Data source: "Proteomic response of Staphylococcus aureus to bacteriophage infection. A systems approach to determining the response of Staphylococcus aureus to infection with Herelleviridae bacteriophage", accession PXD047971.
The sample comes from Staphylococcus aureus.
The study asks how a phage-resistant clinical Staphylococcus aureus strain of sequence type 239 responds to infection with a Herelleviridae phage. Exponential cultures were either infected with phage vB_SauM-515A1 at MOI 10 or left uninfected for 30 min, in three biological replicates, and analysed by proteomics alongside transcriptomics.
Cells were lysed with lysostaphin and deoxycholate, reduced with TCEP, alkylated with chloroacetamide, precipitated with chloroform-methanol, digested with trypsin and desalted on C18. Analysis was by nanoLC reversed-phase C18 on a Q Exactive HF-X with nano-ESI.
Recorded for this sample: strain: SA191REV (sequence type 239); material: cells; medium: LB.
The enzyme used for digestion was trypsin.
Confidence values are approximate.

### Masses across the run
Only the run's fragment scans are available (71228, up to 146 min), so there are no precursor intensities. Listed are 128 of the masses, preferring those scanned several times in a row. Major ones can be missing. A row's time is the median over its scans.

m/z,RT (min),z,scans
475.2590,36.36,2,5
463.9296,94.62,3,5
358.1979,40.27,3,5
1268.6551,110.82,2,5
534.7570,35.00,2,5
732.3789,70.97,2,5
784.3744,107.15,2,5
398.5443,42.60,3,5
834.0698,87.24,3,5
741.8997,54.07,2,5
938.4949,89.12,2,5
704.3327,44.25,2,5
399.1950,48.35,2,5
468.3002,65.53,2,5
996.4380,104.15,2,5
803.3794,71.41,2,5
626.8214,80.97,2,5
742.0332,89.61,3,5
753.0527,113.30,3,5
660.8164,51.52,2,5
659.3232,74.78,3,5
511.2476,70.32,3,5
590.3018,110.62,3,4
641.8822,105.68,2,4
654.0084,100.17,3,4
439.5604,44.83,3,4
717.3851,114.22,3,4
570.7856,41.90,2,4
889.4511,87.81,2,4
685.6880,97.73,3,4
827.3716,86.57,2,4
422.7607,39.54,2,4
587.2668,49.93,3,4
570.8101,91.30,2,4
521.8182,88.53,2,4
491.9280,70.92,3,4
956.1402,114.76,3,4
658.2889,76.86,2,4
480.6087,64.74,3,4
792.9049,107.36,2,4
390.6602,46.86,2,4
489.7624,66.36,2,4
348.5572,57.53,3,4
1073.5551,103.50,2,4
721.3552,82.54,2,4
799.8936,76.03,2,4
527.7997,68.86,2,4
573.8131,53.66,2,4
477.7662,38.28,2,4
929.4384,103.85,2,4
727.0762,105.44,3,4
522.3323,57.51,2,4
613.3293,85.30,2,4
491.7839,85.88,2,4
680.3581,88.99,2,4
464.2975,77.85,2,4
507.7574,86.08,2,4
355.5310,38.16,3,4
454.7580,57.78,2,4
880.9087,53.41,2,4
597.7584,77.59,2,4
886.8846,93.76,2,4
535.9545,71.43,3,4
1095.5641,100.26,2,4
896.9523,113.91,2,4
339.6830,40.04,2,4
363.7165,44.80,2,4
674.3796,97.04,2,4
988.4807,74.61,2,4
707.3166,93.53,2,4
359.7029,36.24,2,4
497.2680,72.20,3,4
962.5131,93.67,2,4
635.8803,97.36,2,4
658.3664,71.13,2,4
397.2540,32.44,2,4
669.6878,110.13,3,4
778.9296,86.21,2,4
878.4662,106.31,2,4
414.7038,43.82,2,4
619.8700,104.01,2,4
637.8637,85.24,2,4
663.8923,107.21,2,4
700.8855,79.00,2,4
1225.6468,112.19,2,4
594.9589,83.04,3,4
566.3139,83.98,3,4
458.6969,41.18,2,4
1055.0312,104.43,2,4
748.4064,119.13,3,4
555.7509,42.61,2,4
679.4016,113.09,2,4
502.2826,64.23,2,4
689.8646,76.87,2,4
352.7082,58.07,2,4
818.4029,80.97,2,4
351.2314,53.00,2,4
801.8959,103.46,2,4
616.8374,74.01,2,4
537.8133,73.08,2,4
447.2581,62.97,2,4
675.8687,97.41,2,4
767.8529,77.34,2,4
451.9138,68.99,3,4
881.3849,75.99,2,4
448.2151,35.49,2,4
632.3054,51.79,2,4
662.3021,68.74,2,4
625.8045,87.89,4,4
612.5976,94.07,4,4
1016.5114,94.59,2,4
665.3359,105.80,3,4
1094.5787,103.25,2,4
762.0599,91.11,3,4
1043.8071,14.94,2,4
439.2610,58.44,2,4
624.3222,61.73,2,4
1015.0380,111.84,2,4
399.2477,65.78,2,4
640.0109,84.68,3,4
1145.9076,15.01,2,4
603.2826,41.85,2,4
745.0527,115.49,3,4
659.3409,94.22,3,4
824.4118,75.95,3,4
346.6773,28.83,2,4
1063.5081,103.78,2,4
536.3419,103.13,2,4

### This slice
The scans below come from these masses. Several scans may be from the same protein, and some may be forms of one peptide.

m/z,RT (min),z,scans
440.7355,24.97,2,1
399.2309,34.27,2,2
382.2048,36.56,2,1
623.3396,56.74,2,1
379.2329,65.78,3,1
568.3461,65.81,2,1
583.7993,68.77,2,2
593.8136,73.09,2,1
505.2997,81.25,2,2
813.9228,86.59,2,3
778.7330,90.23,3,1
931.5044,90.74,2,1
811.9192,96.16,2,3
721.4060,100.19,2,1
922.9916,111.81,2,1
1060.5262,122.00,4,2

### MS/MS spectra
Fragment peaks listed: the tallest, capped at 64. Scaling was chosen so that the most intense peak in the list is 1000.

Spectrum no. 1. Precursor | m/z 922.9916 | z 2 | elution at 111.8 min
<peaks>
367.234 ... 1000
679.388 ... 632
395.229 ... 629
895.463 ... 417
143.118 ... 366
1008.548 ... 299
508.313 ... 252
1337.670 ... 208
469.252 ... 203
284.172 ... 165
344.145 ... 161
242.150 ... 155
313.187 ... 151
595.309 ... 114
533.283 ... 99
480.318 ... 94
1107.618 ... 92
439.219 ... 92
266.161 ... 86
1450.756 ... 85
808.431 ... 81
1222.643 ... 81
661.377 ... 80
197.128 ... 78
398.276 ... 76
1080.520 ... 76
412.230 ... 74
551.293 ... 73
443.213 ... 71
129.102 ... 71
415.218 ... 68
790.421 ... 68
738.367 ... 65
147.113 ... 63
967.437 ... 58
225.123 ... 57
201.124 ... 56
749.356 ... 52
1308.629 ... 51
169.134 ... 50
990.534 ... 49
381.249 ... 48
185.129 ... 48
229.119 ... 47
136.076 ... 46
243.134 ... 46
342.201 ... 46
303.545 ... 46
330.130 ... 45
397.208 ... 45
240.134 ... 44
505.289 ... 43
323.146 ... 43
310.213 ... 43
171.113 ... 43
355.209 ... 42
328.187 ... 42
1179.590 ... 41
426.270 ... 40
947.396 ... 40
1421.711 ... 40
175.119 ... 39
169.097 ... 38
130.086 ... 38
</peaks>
Proposed peptides:
- (pyro)-QLGIIDDVISEPLGGAHK - 0.99
Source protein: Acetyl-coenzyme A carboxylase carboxyl transferase subunit alpha (accA, Q99TG3)
Marked peaks: 129.102 [y1-H2O+]; 130.086 [y1-NH3+]; 143.118 [internal-LG-CO]; 147.113 [y1+]; 171.113 [internal-LG]; 197.128 [a2+]; 201.124 [internal-IS]; 225.123 [b2+]; 229.119 [internal-ID]; 266.161 [y2-H2O+]; 284.172 [y2+]; 323.146 [internal-GGAH]; 328.187 [internal-DVI]; 330.130 [internal-DDV]; 342.201 [internal-IID]; 344.145 [internal-IDD]; 355.209 [y3+]; 367.234 [a4+]; 395.229 [b4+]; 397.208 [internal-EPLG]; 412.230 [y4+]; 415.218 [internal-DVIS]; 443.213 [internal-IDDV]; 469.252 [y5+]; 480.318 [a5+]; 508.313 [b5+]; 533.283 [internal-PLGGAH]; 679.388 [y7+]; 738.367 [b7+]; 790.421 [y8-H2O+]; 808.431 [y8+]; 895.463 [y9+]; 990.534 [y10-H2O+]; 1008.548 [y10+]; 1107.618 [y11+]; 1222.643 [y12+]; 1337.670 [y13+]; 1450.756 [y14+]

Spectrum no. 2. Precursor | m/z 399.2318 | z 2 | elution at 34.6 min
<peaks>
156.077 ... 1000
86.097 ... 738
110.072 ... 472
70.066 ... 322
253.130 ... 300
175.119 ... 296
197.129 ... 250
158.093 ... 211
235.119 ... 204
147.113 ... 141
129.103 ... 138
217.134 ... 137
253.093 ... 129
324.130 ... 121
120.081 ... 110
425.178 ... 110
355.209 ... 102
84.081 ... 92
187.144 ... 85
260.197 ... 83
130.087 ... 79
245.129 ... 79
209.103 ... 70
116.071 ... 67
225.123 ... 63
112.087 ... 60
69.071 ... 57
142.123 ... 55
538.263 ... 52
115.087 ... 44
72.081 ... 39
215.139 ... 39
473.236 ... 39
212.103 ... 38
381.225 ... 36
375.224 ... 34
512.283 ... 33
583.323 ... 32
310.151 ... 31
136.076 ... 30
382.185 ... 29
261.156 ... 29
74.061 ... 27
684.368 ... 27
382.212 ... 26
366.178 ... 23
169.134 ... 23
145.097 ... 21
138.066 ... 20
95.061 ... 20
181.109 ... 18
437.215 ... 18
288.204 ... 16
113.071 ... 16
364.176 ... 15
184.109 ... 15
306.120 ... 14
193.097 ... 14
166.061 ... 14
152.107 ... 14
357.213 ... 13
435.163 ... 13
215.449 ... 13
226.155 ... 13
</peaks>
Proposed peptides:
- ITAHDIK - 0.90
Source protein: Acetyl-coenzyme A carboxylase carboxyl transferase subunit alpha (accA, Q99TG3)
Marked peaks: 74.061 [immonium T]; 84.081 [immonium K-NH3]; 86.097 [immonium L/I]; 110.072 [immonium H]; 129.103 [y1-H2O+]; 130.087 [y1-NH3+]; 147.113 [y1+]; 187.144 [a2+]; 197.129 [b2-H2O+]; 215.139 [b2+]; 260.197 [y2+]; 310.151 [internal-TAH]; 324.130 [internal-AHD]; 357.213 [y3-H2O+]; 366.178 [internal-HDI]; 375.224 [y3+]; 425.178 [internal-TAHD]; 437.215 [internal-AHDI]; 512.283 [y4+]; 538.263 [b5+]; 583.323 [y5+]; 684.368 [y6+]

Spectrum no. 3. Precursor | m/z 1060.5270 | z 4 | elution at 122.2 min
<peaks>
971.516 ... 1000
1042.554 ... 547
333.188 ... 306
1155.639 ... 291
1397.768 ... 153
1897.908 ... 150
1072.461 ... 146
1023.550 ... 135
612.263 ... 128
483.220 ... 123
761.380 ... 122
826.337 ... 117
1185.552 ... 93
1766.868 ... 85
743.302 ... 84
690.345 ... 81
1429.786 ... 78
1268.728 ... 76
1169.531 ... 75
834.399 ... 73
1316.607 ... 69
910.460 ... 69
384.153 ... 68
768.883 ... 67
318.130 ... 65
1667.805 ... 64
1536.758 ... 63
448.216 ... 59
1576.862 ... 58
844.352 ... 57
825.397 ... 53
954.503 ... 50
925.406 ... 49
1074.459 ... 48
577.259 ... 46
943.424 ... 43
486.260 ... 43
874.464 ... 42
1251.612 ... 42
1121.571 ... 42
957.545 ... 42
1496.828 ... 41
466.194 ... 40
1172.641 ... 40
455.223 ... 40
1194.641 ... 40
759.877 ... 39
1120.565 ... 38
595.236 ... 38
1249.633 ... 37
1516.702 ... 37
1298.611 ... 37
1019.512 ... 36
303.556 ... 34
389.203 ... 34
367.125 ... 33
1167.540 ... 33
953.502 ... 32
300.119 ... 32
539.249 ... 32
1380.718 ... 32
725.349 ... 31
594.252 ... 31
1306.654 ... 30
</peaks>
Proposed peptides: no peptide assigned
Several fragments fit a peptide of similar m/z: TTDVTGVVHLPEGTEMVMPGDNVEMTVELIAPIAIEDGTR (4+, m/z 1060.02): 318.130 [b3+]; 333.188 [y3+]; 448.216 [y4+]; 577.259 [y5+]; 690.345 [y6+]; 761.380 [y7+]; 874.464 [y8+]; 910.460 [b9+]; 971.516 [y9+]; 1023.550 [b10+]; 1042.554 [y10+]; 1155.639 [y11+]; 1268.728 [y12+]; 1397.768 [y13+]; 1496.828 [y14+]; 1536.758 [b15+]; 1667.805 [b16+]; 1766.868 [b17+]; 1897.908 [b18+]

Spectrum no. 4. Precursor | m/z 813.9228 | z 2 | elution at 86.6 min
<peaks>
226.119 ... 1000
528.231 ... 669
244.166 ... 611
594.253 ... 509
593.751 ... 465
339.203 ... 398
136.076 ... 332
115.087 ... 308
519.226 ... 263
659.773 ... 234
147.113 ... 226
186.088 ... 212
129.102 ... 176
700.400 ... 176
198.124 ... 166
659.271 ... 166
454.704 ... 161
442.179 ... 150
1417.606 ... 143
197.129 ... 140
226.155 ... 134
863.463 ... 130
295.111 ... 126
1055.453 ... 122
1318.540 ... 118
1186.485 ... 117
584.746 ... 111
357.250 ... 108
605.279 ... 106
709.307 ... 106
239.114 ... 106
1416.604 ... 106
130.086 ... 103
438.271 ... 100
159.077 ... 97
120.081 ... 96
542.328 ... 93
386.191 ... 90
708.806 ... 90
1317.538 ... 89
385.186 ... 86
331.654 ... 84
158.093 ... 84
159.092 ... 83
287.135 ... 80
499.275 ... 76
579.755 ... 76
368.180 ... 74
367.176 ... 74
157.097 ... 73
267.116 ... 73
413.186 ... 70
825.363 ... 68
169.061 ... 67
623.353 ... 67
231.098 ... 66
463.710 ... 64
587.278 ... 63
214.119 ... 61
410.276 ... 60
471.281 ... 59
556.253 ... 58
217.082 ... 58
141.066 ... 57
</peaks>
Proposed peptides: not identified

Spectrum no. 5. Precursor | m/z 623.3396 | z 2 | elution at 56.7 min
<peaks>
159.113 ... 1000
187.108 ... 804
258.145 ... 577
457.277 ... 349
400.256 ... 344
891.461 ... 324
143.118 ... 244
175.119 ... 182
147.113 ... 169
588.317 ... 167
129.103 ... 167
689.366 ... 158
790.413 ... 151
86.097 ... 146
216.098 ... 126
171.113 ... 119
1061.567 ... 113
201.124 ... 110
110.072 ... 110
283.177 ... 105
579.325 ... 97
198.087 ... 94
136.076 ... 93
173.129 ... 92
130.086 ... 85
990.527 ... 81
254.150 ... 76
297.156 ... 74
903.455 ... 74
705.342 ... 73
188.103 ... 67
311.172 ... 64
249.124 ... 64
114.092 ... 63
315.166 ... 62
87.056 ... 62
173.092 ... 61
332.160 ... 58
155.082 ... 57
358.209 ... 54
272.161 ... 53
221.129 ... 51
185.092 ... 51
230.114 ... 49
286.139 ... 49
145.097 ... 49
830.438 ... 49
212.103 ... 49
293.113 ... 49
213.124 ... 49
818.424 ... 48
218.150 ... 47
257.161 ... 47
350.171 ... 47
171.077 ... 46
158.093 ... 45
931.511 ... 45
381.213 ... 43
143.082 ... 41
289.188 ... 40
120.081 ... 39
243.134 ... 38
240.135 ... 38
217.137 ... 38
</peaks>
Proposed peptides:
- NTVLITDEAAAK - 0.99
Source protein: Sugar-binding transcriptional regulator (G6Y24_04470, A0A6M1XPA1)
Marked peaks: 86.097 [immonium L/I]; 87.056 [a1+]; 129.103 [y1-H2O+]; 130.086 [y1-NH3+]; 147.113 [y1+]; 188.103 [a2+]; 198.087 [b2-H2O+]; 201.124 [y2-NH3+]; 216.098 [b2+]; 218.150 [y2+]; 272.161 [y3-NH3+]; 289.188 [y3+]; 297.156 [b3-H2O+]; 315.166 [b3+]; 705.342 [y7+]; 818.424 [y8+]; 931.511 [y9+]
Probable second peptide in the scan: SVAVTTTMGPGVK (2+, m/z 624.34): 187.108 [b2+]; 258.145 [b3+]; 400.256 [y4+]; 457.277 [y5+]; 588.317 [y6+]; 689.366 [y7+]; 790.413 [y8+]; 891.461 [y9+]; 990.527 [y10+]; 1061.567 [y11+]

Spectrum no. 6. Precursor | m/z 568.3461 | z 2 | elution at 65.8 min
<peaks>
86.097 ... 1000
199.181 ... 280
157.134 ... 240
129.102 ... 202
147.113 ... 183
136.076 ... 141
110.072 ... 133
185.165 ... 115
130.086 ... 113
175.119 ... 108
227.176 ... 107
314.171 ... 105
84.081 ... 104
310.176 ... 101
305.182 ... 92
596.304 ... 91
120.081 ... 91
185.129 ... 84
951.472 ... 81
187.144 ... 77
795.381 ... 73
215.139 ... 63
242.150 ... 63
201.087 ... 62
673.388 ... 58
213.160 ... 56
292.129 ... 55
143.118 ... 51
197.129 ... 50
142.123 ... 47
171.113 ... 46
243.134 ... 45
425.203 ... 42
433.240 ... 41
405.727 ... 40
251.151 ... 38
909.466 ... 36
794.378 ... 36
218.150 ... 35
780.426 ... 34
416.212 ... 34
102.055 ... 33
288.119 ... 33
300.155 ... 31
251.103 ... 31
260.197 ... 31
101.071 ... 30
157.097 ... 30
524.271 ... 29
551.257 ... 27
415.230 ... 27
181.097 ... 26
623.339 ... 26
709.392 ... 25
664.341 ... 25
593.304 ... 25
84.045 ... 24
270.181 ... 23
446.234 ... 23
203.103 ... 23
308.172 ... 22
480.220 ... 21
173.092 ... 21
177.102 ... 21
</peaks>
Proposed peptides:
- VILHGIGDALK - 0.65
Source protein: Sugar-binding transcriptional regulator (G6Y24_04470, A0A6M1XPA1), if the peptide is right
Marked peaks: 84.081 [immonium K-NH3]; 86.097 [immonium L/I]; 110.072 [immonium H]; 129.102 [y1-H2O+]; 130.086 [y1-NH3+]; 147.113 [y1+]; 185.165 [a2+]; 213.160 [b2+]; 260.197 [y2+]; 300.155 [internal-DAL]; 308.172 [internal-LHG]; 405.727 [y8++]; 673.388 [y7+]

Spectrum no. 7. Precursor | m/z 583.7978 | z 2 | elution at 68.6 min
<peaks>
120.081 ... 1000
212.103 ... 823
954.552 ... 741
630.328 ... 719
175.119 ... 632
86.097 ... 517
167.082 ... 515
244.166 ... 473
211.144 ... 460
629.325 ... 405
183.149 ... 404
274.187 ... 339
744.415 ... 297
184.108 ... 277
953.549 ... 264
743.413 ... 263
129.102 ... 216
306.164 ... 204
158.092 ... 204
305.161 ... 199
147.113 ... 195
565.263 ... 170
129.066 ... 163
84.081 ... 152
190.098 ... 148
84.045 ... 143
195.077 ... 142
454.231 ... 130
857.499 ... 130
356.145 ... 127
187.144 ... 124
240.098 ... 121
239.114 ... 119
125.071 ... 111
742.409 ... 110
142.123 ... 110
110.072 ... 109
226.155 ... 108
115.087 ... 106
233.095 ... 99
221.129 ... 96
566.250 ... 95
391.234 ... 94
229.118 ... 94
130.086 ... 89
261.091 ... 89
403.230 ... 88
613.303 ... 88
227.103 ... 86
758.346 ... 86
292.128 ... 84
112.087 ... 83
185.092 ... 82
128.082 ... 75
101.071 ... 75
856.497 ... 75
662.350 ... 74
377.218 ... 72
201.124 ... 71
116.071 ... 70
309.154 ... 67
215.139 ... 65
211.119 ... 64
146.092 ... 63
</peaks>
Proposed peptides:
- QQFTGVDFPK - 0.80
Source protein: DUF1398 domain-containing protein (ACR79_09230, A0A0D3Q494), if the peptide is right
Marked peaks: 84.045 [immonium Q-NH3]; 84.081 [immonium K-NH3]; 101.071 [a1+]; 120.081 [immonium F]; 129.102 [y1-H2O+]; 130.086 [y1-NH3+]; 147.113 [y1+]; 226.155 [y2-H2O+]; 239.114 [b2-H2O+]; 240.098 [b2-NH3+]; 244.166 [y2+]; 391.234 [y3+]; 662.350 [y6+]; 758.346 [b7-H2O+]

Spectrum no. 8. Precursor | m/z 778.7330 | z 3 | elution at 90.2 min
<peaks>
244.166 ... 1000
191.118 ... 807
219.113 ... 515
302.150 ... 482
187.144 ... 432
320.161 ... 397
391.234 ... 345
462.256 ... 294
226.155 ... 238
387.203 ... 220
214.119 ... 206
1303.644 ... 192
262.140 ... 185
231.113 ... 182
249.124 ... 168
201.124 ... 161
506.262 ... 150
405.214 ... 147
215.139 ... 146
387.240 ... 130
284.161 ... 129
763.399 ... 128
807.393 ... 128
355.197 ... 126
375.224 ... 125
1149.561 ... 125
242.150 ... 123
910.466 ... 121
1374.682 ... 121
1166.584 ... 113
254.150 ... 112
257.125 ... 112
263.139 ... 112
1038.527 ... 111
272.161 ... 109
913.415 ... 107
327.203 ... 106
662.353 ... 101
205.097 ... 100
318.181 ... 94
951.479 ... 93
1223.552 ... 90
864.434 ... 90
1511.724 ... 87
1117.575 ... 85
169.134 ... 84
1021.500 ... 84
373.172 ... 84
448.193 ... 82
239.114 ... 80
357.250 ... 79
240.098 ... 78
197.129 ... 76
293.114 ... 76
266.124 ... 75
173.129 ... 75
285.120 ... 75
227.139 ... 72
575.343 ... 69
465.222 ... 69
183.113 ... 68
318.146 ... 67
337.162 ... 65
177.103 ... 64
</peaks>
Proposed peptides:
- AFTLSAIQQAHQQFTGVDFPK - 0.99
Source protein: DUF1398 domain-containing protein (ACR79_09230, A0A0D3Q494)
Marked peaks: 173.129 [internal-LS-CO]; 183.113 [internal-LS-H2O]; 187.144 [internal-TL-CO]; 191.118 [a2+]; 197.129 [internal-TL-H2O]; 201.124 [internal-LS]; 215.139 [internal-TL]; 219.113 [b2+]; 226.155 [y2-H2O+]; 227.139 [y2-NH3+]; 231.113 [internal-FT-H2O]; 242.150 [internal-IQ]; 244.166 [y2+]; 249.124 [internal-FT]; 254.150 [internal-LSA-H2O]; 257.125 [internal-QQ]; 266.124 [internal-HQ]; 272.161 [internal-LSA]; 302.150 [b3-H2O+]; 320.161 [b3+]; 337.162 [internal-QAH]; 373.172 [internal-TGVD]; 391.234 [y3+]; 405.214 [internal-FTGV]; 465.222 [internal-QQAH]; 506.262 [y4+]; 662.353 [y6+]; 763.399 [y7+]; 807.393 [y14-NH3++]; 910.466 [y8+]; 951.479 [y17++]; 1021.500 [y9-NH3+]; 1038.527 [y9+]; 1149.561 [y10-NH3+]; 1166.584 [y10+]; 1303.644 [y11+]; 1374.682 [y12+]

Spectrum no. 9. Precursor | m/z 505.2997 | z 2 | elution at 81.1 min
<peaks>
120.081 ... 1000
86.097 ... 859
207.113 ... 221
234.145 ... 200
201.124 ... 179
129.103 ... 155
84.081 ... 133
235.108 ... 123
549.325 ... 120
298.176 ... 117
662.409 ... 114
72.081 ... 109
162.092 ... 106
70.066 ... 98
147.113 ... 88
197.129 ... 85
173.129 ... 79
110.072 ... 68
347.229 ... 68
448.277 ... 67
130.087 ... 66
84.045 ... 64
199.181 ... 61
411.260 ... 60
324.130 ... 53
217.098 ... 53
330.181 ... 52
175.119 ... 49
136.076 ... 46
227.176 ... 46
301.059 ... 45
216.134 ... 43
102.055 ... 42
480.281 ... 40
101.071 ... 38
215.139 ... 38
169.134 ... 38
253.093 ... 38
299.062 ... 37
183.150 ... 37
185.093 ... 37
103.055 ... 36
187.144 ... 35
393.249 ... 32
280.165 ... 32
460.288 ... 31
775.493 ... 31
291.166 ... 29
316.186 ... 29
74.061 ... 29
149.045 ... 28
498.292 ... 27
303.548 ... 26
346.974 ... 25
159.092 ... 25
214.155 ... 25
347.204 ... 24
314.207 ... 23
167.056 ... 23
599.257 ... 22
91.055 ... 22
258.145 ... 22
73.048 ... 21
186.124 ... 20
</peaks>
Proposed peptides:
- FSILTTISK - 0.99
Source protein: Sugar-binding transcriptional regulator (G6Y24_04470, A0A6M1XPA1)
Marked peaks: 74.061 [immonium T]; 84.081 [immonium K-NH3]; 86.097 [immonium L/I]; 120.081 [immonium F]; 129.103 [y1-H2O+]; 130.087 [y1-NH3+]; 147.113 [y1+]; 173.129 [internal-SI-CO]; 187.144 [internal-LT-CO]; 197.129 [internal-LT-H2O]; 199.181 [internal-IL-CO]; 201.124 [internal-SI]; 207.113 [a2+]; 215.139 [internal-LT]; 216.134 [y2-H2O+]; 217.098 [b2-H2O+]; 227.176 [internal-IL]; 234.145 [y2+]; 235.108 [b2+]; 298.176 [internal-LTT-H2O]; 314.207 [internal-SIL]; 316.186 [internal-LTT]; 330.181 [b3-H2O+]; 347.229 [y3+]; 448.277 [y4+]; 549.325 [y5+]; 662.409 [y6+]; 775.493 [y7+]
Probable second peptide in the scan: DHAFQIENVITAR (3+, m/z 505.27): 175.119 [y1+]; 253.093 [b2+]; 324.130 [b3+]; 347.204 [y3+]; 460.288 [y4+]; 599.257 [b5+]

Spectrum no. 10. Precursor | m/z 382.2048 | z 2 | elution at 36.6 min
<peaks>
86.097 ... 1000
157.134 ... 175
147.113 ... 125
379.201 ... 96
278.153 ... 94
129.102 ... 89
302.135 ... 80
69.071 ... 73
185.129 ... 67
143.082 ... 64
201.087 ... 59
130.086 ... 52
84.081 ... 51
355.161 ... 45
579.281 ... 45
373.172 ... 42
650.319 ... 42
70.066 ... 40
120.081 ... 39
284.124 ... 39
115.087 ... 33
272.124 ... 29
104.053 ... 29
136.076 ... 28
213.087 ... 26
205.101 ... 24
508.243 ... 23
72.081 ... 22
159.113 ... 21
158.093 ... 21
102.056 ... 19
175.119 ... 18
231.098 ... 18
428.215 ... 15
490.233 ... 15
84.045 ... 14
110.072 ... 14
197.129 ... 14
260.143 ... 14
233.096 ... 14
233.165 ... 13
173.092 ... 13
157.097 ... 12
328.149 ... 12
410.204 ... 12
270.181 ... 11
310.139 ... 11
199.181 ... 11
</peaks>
Proposed peptides:
- IAAETMK - 0.99
Source protein: Acetyl-coenzyme A carboxylase carboxyl transferase subunit alpha (accA, Q99TG3)
Marked peaks: 84.045 [immonium E-H2O]; 84.081 [immonium K-NH3]; 86.097 [immonium L/I]; 102.056 [immonium E]; 104.053 [immonium M]; 115.087 [internal-AA-CO]; 129.102 [y1-H2O+]; 130.086 [y1-NH3+]; 143.082 [internal-AA]; 147.113 [y1+]; 157.134 [a2+]; 173.092 [internal-AE-CO]; 185.129 [b2+]; 201.087 [internal-AE]; 205.101 [internal-TM-CO]; 213.087 [internal-ET-H2O]; 231.098 [internal-ET]; 233.096 [internal-TM]; 260.143 [y2-H2O+]; 272.124 [internal-AAE]; 278.153 [y2+]; 284.124 [internal-AET-H2O]; 302.135 [internal-AET]; 373.172 [internal-AAET]; 379.201 [y3+]; 490.233 [y4-H2O+]; 508.243 [y4+]; 579.281 [y5+]; 650.319 [y6+]

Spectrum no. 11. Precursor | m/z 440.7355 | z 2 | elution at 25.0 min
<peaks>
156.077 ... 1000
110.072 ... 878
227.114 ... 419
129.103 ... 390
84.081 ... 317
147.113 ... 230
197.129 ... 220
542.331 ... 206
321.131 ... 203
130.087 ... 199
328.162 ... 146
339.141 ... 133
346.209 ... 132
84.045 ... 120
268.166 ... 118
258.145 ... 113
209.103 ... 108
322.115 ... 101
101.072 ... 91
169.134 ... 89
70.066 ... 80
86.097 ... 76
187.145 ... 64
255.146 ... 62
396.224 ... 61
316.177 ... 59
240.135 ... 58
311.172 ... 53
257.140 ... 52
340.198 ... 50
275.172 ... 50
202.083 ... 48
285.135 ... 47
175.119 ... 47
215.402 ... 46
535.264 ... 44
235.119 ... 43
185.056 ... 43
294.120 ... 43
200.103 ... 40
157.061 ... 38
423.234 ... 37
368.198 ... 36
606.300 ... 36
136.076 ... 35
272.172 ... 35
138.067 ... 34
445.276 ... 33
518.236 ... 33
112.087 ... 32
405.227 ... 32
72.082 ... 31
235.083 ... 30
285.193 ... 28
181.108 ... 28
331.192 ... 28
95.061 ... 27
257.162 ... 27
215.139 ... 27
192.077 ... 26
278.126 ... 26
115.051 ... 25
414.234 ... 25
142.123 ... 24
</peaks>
Proposed peptides:
- SNHPVAQK - 0.99
Source protein: DUF1398 domain-containing protein (ACR79_09230, A0A0D3Q494)
Marked peaks: 70.066 [immonium P]; 72.082 [immonium V]; 84.045 [immonium Q-NH3]; 84.081 [immonium K-NH3]; 101.072 [immonium Q]; 110.072 [immonium H]; 129.103 [y1-H2O+]; 130.087 [y1-NH3+]; 147.113 [y1+]; 185.056 [b2-NH3+]; 202.083 [b2+]; 257.162 [y2-H2O+]; 258.145 [y2-NH3+]; 268.166 [internal-PVA]; 275.172 [y2+]; 321.131 [b3-H2O+]; 322.115 [b3-NH3+]; 339.141 [b3+]; 340.198 [y6++]; 346.209 [y3+]; 396.224 [internal-PVAQ]; 405.227 [internal-HPVA]; 445.276 [y4+]; 518.236 [b5-NH3+]; 535.264 [b5+]; 542.331 [y5+]; 606.300 [b6+]

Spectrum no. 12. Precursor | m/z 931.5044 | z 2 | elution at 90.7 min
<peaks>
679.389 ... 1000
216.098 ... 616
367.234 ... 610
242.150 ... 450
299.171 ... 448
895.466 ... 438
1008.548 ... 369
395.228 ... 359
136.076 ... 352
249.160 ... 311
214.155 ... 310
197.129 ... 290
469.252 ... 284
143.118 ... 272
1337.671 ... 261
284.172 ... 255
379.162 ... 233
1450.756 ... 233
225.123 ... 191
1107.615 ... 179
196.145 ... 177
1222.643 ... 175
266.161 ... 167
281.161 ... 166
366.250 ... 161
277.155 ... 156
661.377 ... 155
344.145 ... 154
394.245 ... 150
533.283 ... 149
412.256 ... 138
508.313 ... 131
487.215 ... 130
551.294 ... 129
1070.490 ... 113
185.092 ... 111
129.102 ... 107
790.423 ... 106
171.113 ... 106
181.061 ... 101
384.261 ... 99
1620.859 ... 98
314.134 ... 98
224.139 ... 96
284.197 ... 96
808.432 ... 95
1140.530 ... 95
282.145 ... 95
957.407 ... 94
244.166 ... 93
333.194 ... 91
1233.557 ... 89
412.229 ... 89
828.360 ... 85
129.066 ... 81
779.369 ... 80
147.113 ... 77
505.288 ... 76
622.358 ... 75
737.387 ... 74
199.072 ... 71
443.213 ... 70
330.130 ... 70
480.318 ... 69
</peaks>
Against scan 1, the neutral mass is about 17.03 Da heavier. The peaks in common include scan 1's y5+, y7+, y8+, y9+, y10+, y11+, y12+ and y13+. Moved by the same mass: that scan's b2+ to 242.150, b4+ to 412.256.
Proposed peptides:
- QLGIIDDVISEPLGGAHK - 0.99
Source protein: Acetyl-coenzyme A carboxylase carboxyl transferase subunit alpha (accA, Q99TG3)
Marked peaks: 129.066 [internal-GA]; 129.102 [y1-H2O+]; 143.118 [internal-LG-CO]; 147.113 [y1+]; 171.113 [internal-LG]; 214.155 [a2+]; 224.139 [b2-H2O+]; 225.123 [b2-NH3+]; 242.150 [b2+]; 266.161 [y2-H2O+]; 281.161 [b3-H2O+]; 282.145 [b3-NH3+]; 284.172 [y2+]; 284.197 [internal-LGI]; 299.171 [b3+]; 314.134 [internal-SEP]; 330.130 [internal-DDV]; 344.145 [internal-IDD]; 384.261 [a4+]; 394.245 [b4-H2O+]; 395.228 [b4-NH3+]; 412.229 [y4+]; 412.256 [b4+]; 443.213 [internal-IDDV]; 469.252 [y5+]; 508.313 [b5-NH3+]; 533.283 [internal-PLGGAH]; 622.358 [b6-H2O+]; 679.389 [y7+]; 737.387 [b7-H2O+]; 790.423 [y8-H2O+]; 808.432 [y8+]; 895.466 [y9+]; 1008.548 [y10+]; 1107.615 [y11+]; 1222.643 [y12+]; 1337.671 [y13+]; 1620.859 [y16+]

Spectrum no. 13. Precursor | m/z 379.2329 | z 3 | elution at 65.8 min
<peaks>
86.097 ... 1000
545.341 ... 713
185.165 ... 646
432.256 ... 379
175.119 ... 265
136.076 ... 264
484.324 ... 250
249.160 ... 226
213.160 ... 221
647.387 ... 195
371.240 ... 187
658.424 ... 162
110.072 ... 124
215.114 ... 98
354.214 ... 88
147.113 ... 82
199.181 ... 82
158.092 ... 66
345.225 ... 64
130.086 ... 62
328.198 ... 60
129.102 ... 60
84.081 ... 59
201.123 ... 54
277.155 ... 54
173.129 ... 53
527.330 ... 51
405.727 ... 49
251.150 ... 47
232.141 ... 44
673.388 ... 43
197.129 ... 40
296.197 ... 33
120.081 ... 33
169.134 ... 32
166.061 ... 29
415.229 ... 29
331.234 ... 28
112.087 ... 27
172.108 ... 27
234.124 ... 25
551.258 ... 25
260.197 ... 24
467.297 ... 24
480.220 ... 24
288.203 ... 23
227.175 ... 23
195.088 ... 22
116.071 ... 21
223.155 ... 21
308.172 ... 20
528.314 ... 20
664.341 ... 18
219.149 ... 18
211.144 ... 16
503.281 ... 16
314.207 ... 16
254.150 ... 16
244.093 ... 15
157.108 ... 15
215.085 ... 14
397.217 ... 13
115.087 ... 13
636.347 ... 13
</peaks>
Proposed peptides:
- VILHGIGDALK - 0.95
Source protein: Sugar-binding transcriptional regulator (G6Y24_04470, A0A6M1XPA1)
Marked peaks: 84.081 [immonium K-NH3]; 86.097 [immonium L/I]; 110.072 [immonium H]; 129.102 [y1-H2O+]; 130.086 [y1-NH3+]; 147.113 [y1+]; 185.165 [a2+]; 213.160 [b2+]; 244.093 [internal-GDA]; 260.197 [y2+]; 308.172 [internal-LHG]; 314.207 [y3-NH3+]; 331.234 [y3+]; 397.217 [y8-NH3++]; 405.727 [y8++]; 503.281 [y5+]; 673.388 [y7+]

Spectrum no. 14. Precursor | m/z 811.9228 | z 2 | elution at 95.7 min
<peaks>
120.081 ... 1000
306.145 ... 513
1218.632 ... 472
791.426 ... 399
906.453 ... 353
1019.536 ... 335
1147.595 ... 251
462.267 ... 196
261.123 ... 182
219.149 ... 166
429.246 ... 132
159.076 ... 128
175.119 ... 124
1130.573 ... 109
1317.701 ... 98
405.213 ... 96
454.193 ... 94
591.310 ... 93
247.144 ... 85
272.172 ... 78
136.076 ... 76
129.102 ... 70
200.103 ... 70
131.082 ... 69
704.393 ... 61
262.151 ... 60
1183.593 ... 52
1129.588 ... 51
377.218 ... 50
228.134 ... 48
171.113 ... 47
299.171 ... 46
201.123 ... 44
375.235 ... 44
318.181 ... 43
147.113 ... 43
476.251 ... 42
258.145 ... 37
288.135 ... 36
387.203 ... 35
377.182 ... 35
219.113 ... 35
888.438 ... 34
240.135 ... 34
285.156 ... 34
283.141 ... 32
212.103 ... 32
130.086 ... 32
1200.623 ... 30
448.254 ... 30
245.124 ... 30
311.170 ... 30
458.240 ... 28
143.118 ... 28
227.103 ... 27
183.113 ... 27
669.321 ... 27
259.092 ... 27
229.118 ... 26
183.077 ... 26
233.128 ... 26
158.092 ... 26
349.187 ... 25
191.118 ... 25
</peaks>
Proposed peptides:
- SAFVAQLDSLESLSR - 0.99
Source protein: Acetyl-coenzyme A carboxylase carboxyl transferase subunit alpha (accA, Q99TG3)
Marked peaks: 120.081 [immonium F]; 131.082 [a2+]; 143.118 [internal-VA-CO]; 158.092 [y1-NH3+]; 159.076 [b2+]; 171.113 [internal-VA]; 175.119 [y1+]; 183.113 [internal-SL-H2O]; 191.118 [internal-AF-CO]; 200.103 [internal-AQ]; 201.123 [internal-SL]; 219.113 [internal-AF]; 219.149 [internal-FV-CO]; 229.118 [internal-LD]; 245.124 [y2-NH3+]; 247.144 [internal-FV]; 262.151 [y2+]; 288.135 [b3-H2O+]; 299.171 [internal-VAQ]; 306.145 [b3+]; 318.181 [internal-AFV]; 375.235 [y3+]; 377.218 [a4+]; 387.203 [b4-H2O+]; 405.213 [b4+]; 448.254 [a5+]; 458.240 [b5-H2O+]; 462.267 [y4+]; 476.251 [b5+]; 591.310 [y5+]; 704.393 [y6+]; 791.426 [y7+]; 888.438 [y8-H2O+]; 906.453 [y8+]; 1019.536 [y9+]; 1129.588 [y10-H2O+]; 1130.573 [y10-NH3+]; 1147.595 [y10+]; 1200.623 [y11-H2O+]; 1218.632 [y11+]; 1317.701 [y12+]

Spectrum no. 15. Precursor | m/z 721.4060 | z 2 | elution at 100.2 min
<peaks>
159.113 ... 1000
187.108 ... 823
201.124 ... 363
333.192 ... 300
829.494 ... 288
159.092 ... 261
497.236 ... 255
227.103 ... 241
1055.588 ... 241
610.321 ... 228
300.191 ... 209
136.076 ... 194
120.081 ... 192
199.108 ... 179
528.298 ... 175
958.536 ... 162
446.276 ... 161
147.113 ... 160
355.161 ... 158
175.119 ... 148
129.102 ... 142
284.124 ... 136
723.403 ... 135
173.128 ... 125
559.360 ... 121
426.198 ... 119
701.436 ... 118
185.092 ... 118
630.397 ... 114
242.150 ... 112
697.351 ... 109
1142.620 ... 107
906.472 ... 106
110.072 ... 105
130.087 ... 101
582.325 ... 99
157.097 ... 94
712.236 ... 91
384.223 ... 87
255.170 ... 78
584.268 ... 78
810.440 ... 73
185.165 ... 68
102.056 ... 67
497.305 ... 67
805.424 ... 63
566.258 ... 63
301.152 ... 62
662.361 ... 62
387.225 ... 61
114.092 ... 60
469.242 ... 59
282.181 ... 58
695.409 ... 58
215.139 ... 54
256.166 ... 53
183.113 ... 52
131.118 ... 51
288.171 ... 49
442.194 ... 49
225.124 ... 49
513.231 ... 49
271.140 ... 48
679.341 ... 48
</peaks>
Proposed peptides:
- SVISPEGAAALLWK - 0.99
Source protein: Acetyl-coenzyme A carboxylase carboxyl transferase subunit alpha (accA, Q99TG3)
Marked peaks: 102.056 [immonium E]; 129.102 [y1-H2O+]; 130.087 [y1-NH3+]; 147.113 [y1+]; 157.097 [internal-SP-CO]; 159.092 [immonium W]; 159.113 [a2+]; 173.128 [internal-IS-CO]; 183.113 [internal-IS-H2O]; 185.092 [internal-SP]; 187.108 [b2+]; 199.108 [internal-PE-CO]; 201.124 [internal-IS]; 227.103 [internal-PE]; 256.166 [internal-AAL]; 271.140 [internal-GAAA]; 282.181 [b3-H2O+]; 284.124 [internal-PEG]; 300.191 [b3+]; 333.192 [y2+]; 355.161 [internal-PEGA]; 387.225 [b4+]; 426.198 [internal-PEGAA]; 446.276 [y3+]; 497.236 [internal-PEGAAA]; 528.298 [y10++]; 559.360 [y4+]; 630.397 [y5+]; 701.436 [y6+]; 829.494 [y8+]; 958.536 [y9+]; 1055.588 [y10+]; 1142.620 [y11+]

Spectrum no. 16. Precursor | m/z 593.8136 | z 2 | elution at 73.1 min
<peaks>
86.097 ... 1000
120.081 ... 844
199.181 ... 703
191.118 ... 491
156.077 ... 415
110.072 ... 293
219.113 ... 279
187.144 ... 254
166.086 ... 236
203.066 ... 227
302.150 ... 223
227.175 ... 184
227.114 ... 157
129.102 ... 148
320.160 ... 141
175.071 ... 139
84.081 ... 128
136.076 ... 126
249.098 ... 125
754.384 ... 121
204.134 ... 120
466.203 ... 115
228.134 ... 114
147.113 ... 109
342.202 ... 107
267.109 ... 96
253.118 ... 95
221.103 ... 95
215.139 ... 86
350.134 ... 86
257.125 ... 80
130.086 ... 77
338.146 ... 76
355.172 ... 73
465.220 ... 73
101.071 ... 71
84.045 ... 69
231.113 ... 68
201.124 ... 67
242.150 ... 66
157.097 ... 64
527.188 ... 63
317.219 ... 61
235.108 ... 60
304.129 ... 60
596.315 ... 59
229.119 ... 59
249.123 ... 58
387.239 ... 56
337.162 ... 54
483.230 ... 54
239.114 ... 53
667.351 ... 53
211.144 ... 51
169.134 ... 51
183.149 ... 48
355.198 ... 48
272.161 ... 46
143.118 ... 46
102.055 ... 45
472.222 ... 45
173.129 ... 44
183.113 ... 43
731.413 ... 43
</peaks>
Compared with scan 8, this peptide measures about 1147.56 Da lighter. Shared peaks include that scan's b2+ and b3+. Moved by the same mass: that scan's y11+ to 156.077 (y1+ here), y12+ to 227.114 (y2+ here).
Proposed peptides:
- AFTLSAIQQAH - 0.99
Source protein: DUF1398 domain-containing protein (ACR79_09230, A0A0D3Q494)
Marked peaks: 84.045 [immonium Q-NH3]; 86.097 [immonium L/I]; 101.071 [immonium Q]; 110.072 [immonium H]; 120.081 [immonium F]; 156.077 [y1+]; 173.129 [internal-LS-CO]; 183.113 [internal-LS-H2O]; 187.144 [internal-TL-CO]; 191.118 [a2+]; 201.124 [internal-LS]; 215.139 [internal-TL]; 219.113 [b2+]; 227.114 [y2+]; 231.113 [internal-FT-H2O]; 242.150 [internal-IQ]; 249.123 [internal-FT]; 257.125 [internal-QQ]; 272.161 [internal-LSA]; 302.150 [b3-H2O+]; 320.160 [b3+]; 337.162 [y3-H2O+]; 338.146 [y3-NH3+]; 355.172 [y3+]; 465.220 [y4-H2O+]; 466.203 [y4-NH3+]; 483.230 [y4+]; 596.315 [y5+]; 667.351 [y6+]; 754.384 [y7+]

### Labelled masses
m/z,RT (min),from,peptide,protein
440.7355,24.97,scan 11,SNHPVAQK,DUF1398 domain-containing protein (A0A0D3Q494)
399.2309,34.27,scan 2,ITAHDIK,accA
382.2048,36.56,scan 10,IAAETMK,accA
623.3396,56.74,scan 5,NTVLITDEAAAK,Sugar-binding transcriptional regulator (A0A6M1XPA1)
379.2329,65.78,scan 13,VILHGIGDALK,Sugar-binding transcriptional regulator (A0A6M1XPA1)
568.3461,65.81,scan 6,VILHGIGDALK (uncertain),"Sugar-binding transcriptional regulator (A0A6M1XPA1), if the peptide is right"
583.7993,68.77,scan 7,QQFTGVDFPK (uncertain),"DUF1398 domain-containing protein (A0A0D3Q494), if the peptide is right"
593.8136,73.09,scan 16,AFTLSAIQQAH,DUF1398 domain-containing protein (A0A0D3Q494)
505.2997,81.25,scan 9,FSILTTISK,Sugar-binding transcriptional regulator (A0A6M1XPA1)
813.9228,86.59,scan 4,unassigned,-
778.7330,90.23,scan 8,AFTLSAIQQAHQQFTGVDFPK,DUF1398 domain-containing protein (A0A0D3Q494)
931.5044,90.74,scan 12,QLGIIDDVISEPLGGAHK,accA
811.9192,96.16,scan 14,SAFVAQLDSLESLSR,accA
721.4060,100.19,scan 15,SVISPEGAAALLWK,accA
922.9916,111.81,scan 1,(pyro)-QLGIIDDVISEPLGGAHK,accA
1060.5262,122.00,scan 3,unassigned,-

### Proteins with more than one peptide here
- Scans 1, 2, 10, 12, 14 and 15: 5 peptides of Acetyl-coenzyme A carboxylase carboxyl transferase subunit alpha (accA, Q99TG3). These scans cover residues 219-232, 239-270 and 281-295 of its 314 residues.
- Scans 5, 9 and 13: 3 peptides of Sugar-binding transcriptional regulator (G6Y24_04470, A0A6M1XPA1). These scans cover residues 23-31, 234-244 and 322-333 of its 337 residues. Scan 6 may belong here too.
- Scans 8, 11 and 16: 3 peptides of DUF1398 domain-containing protein (ACR79_09230, A0A0D3Q494). These scans cover residues 2-22 and 61-68 of its 129 residues. Scan 7 may belong here too.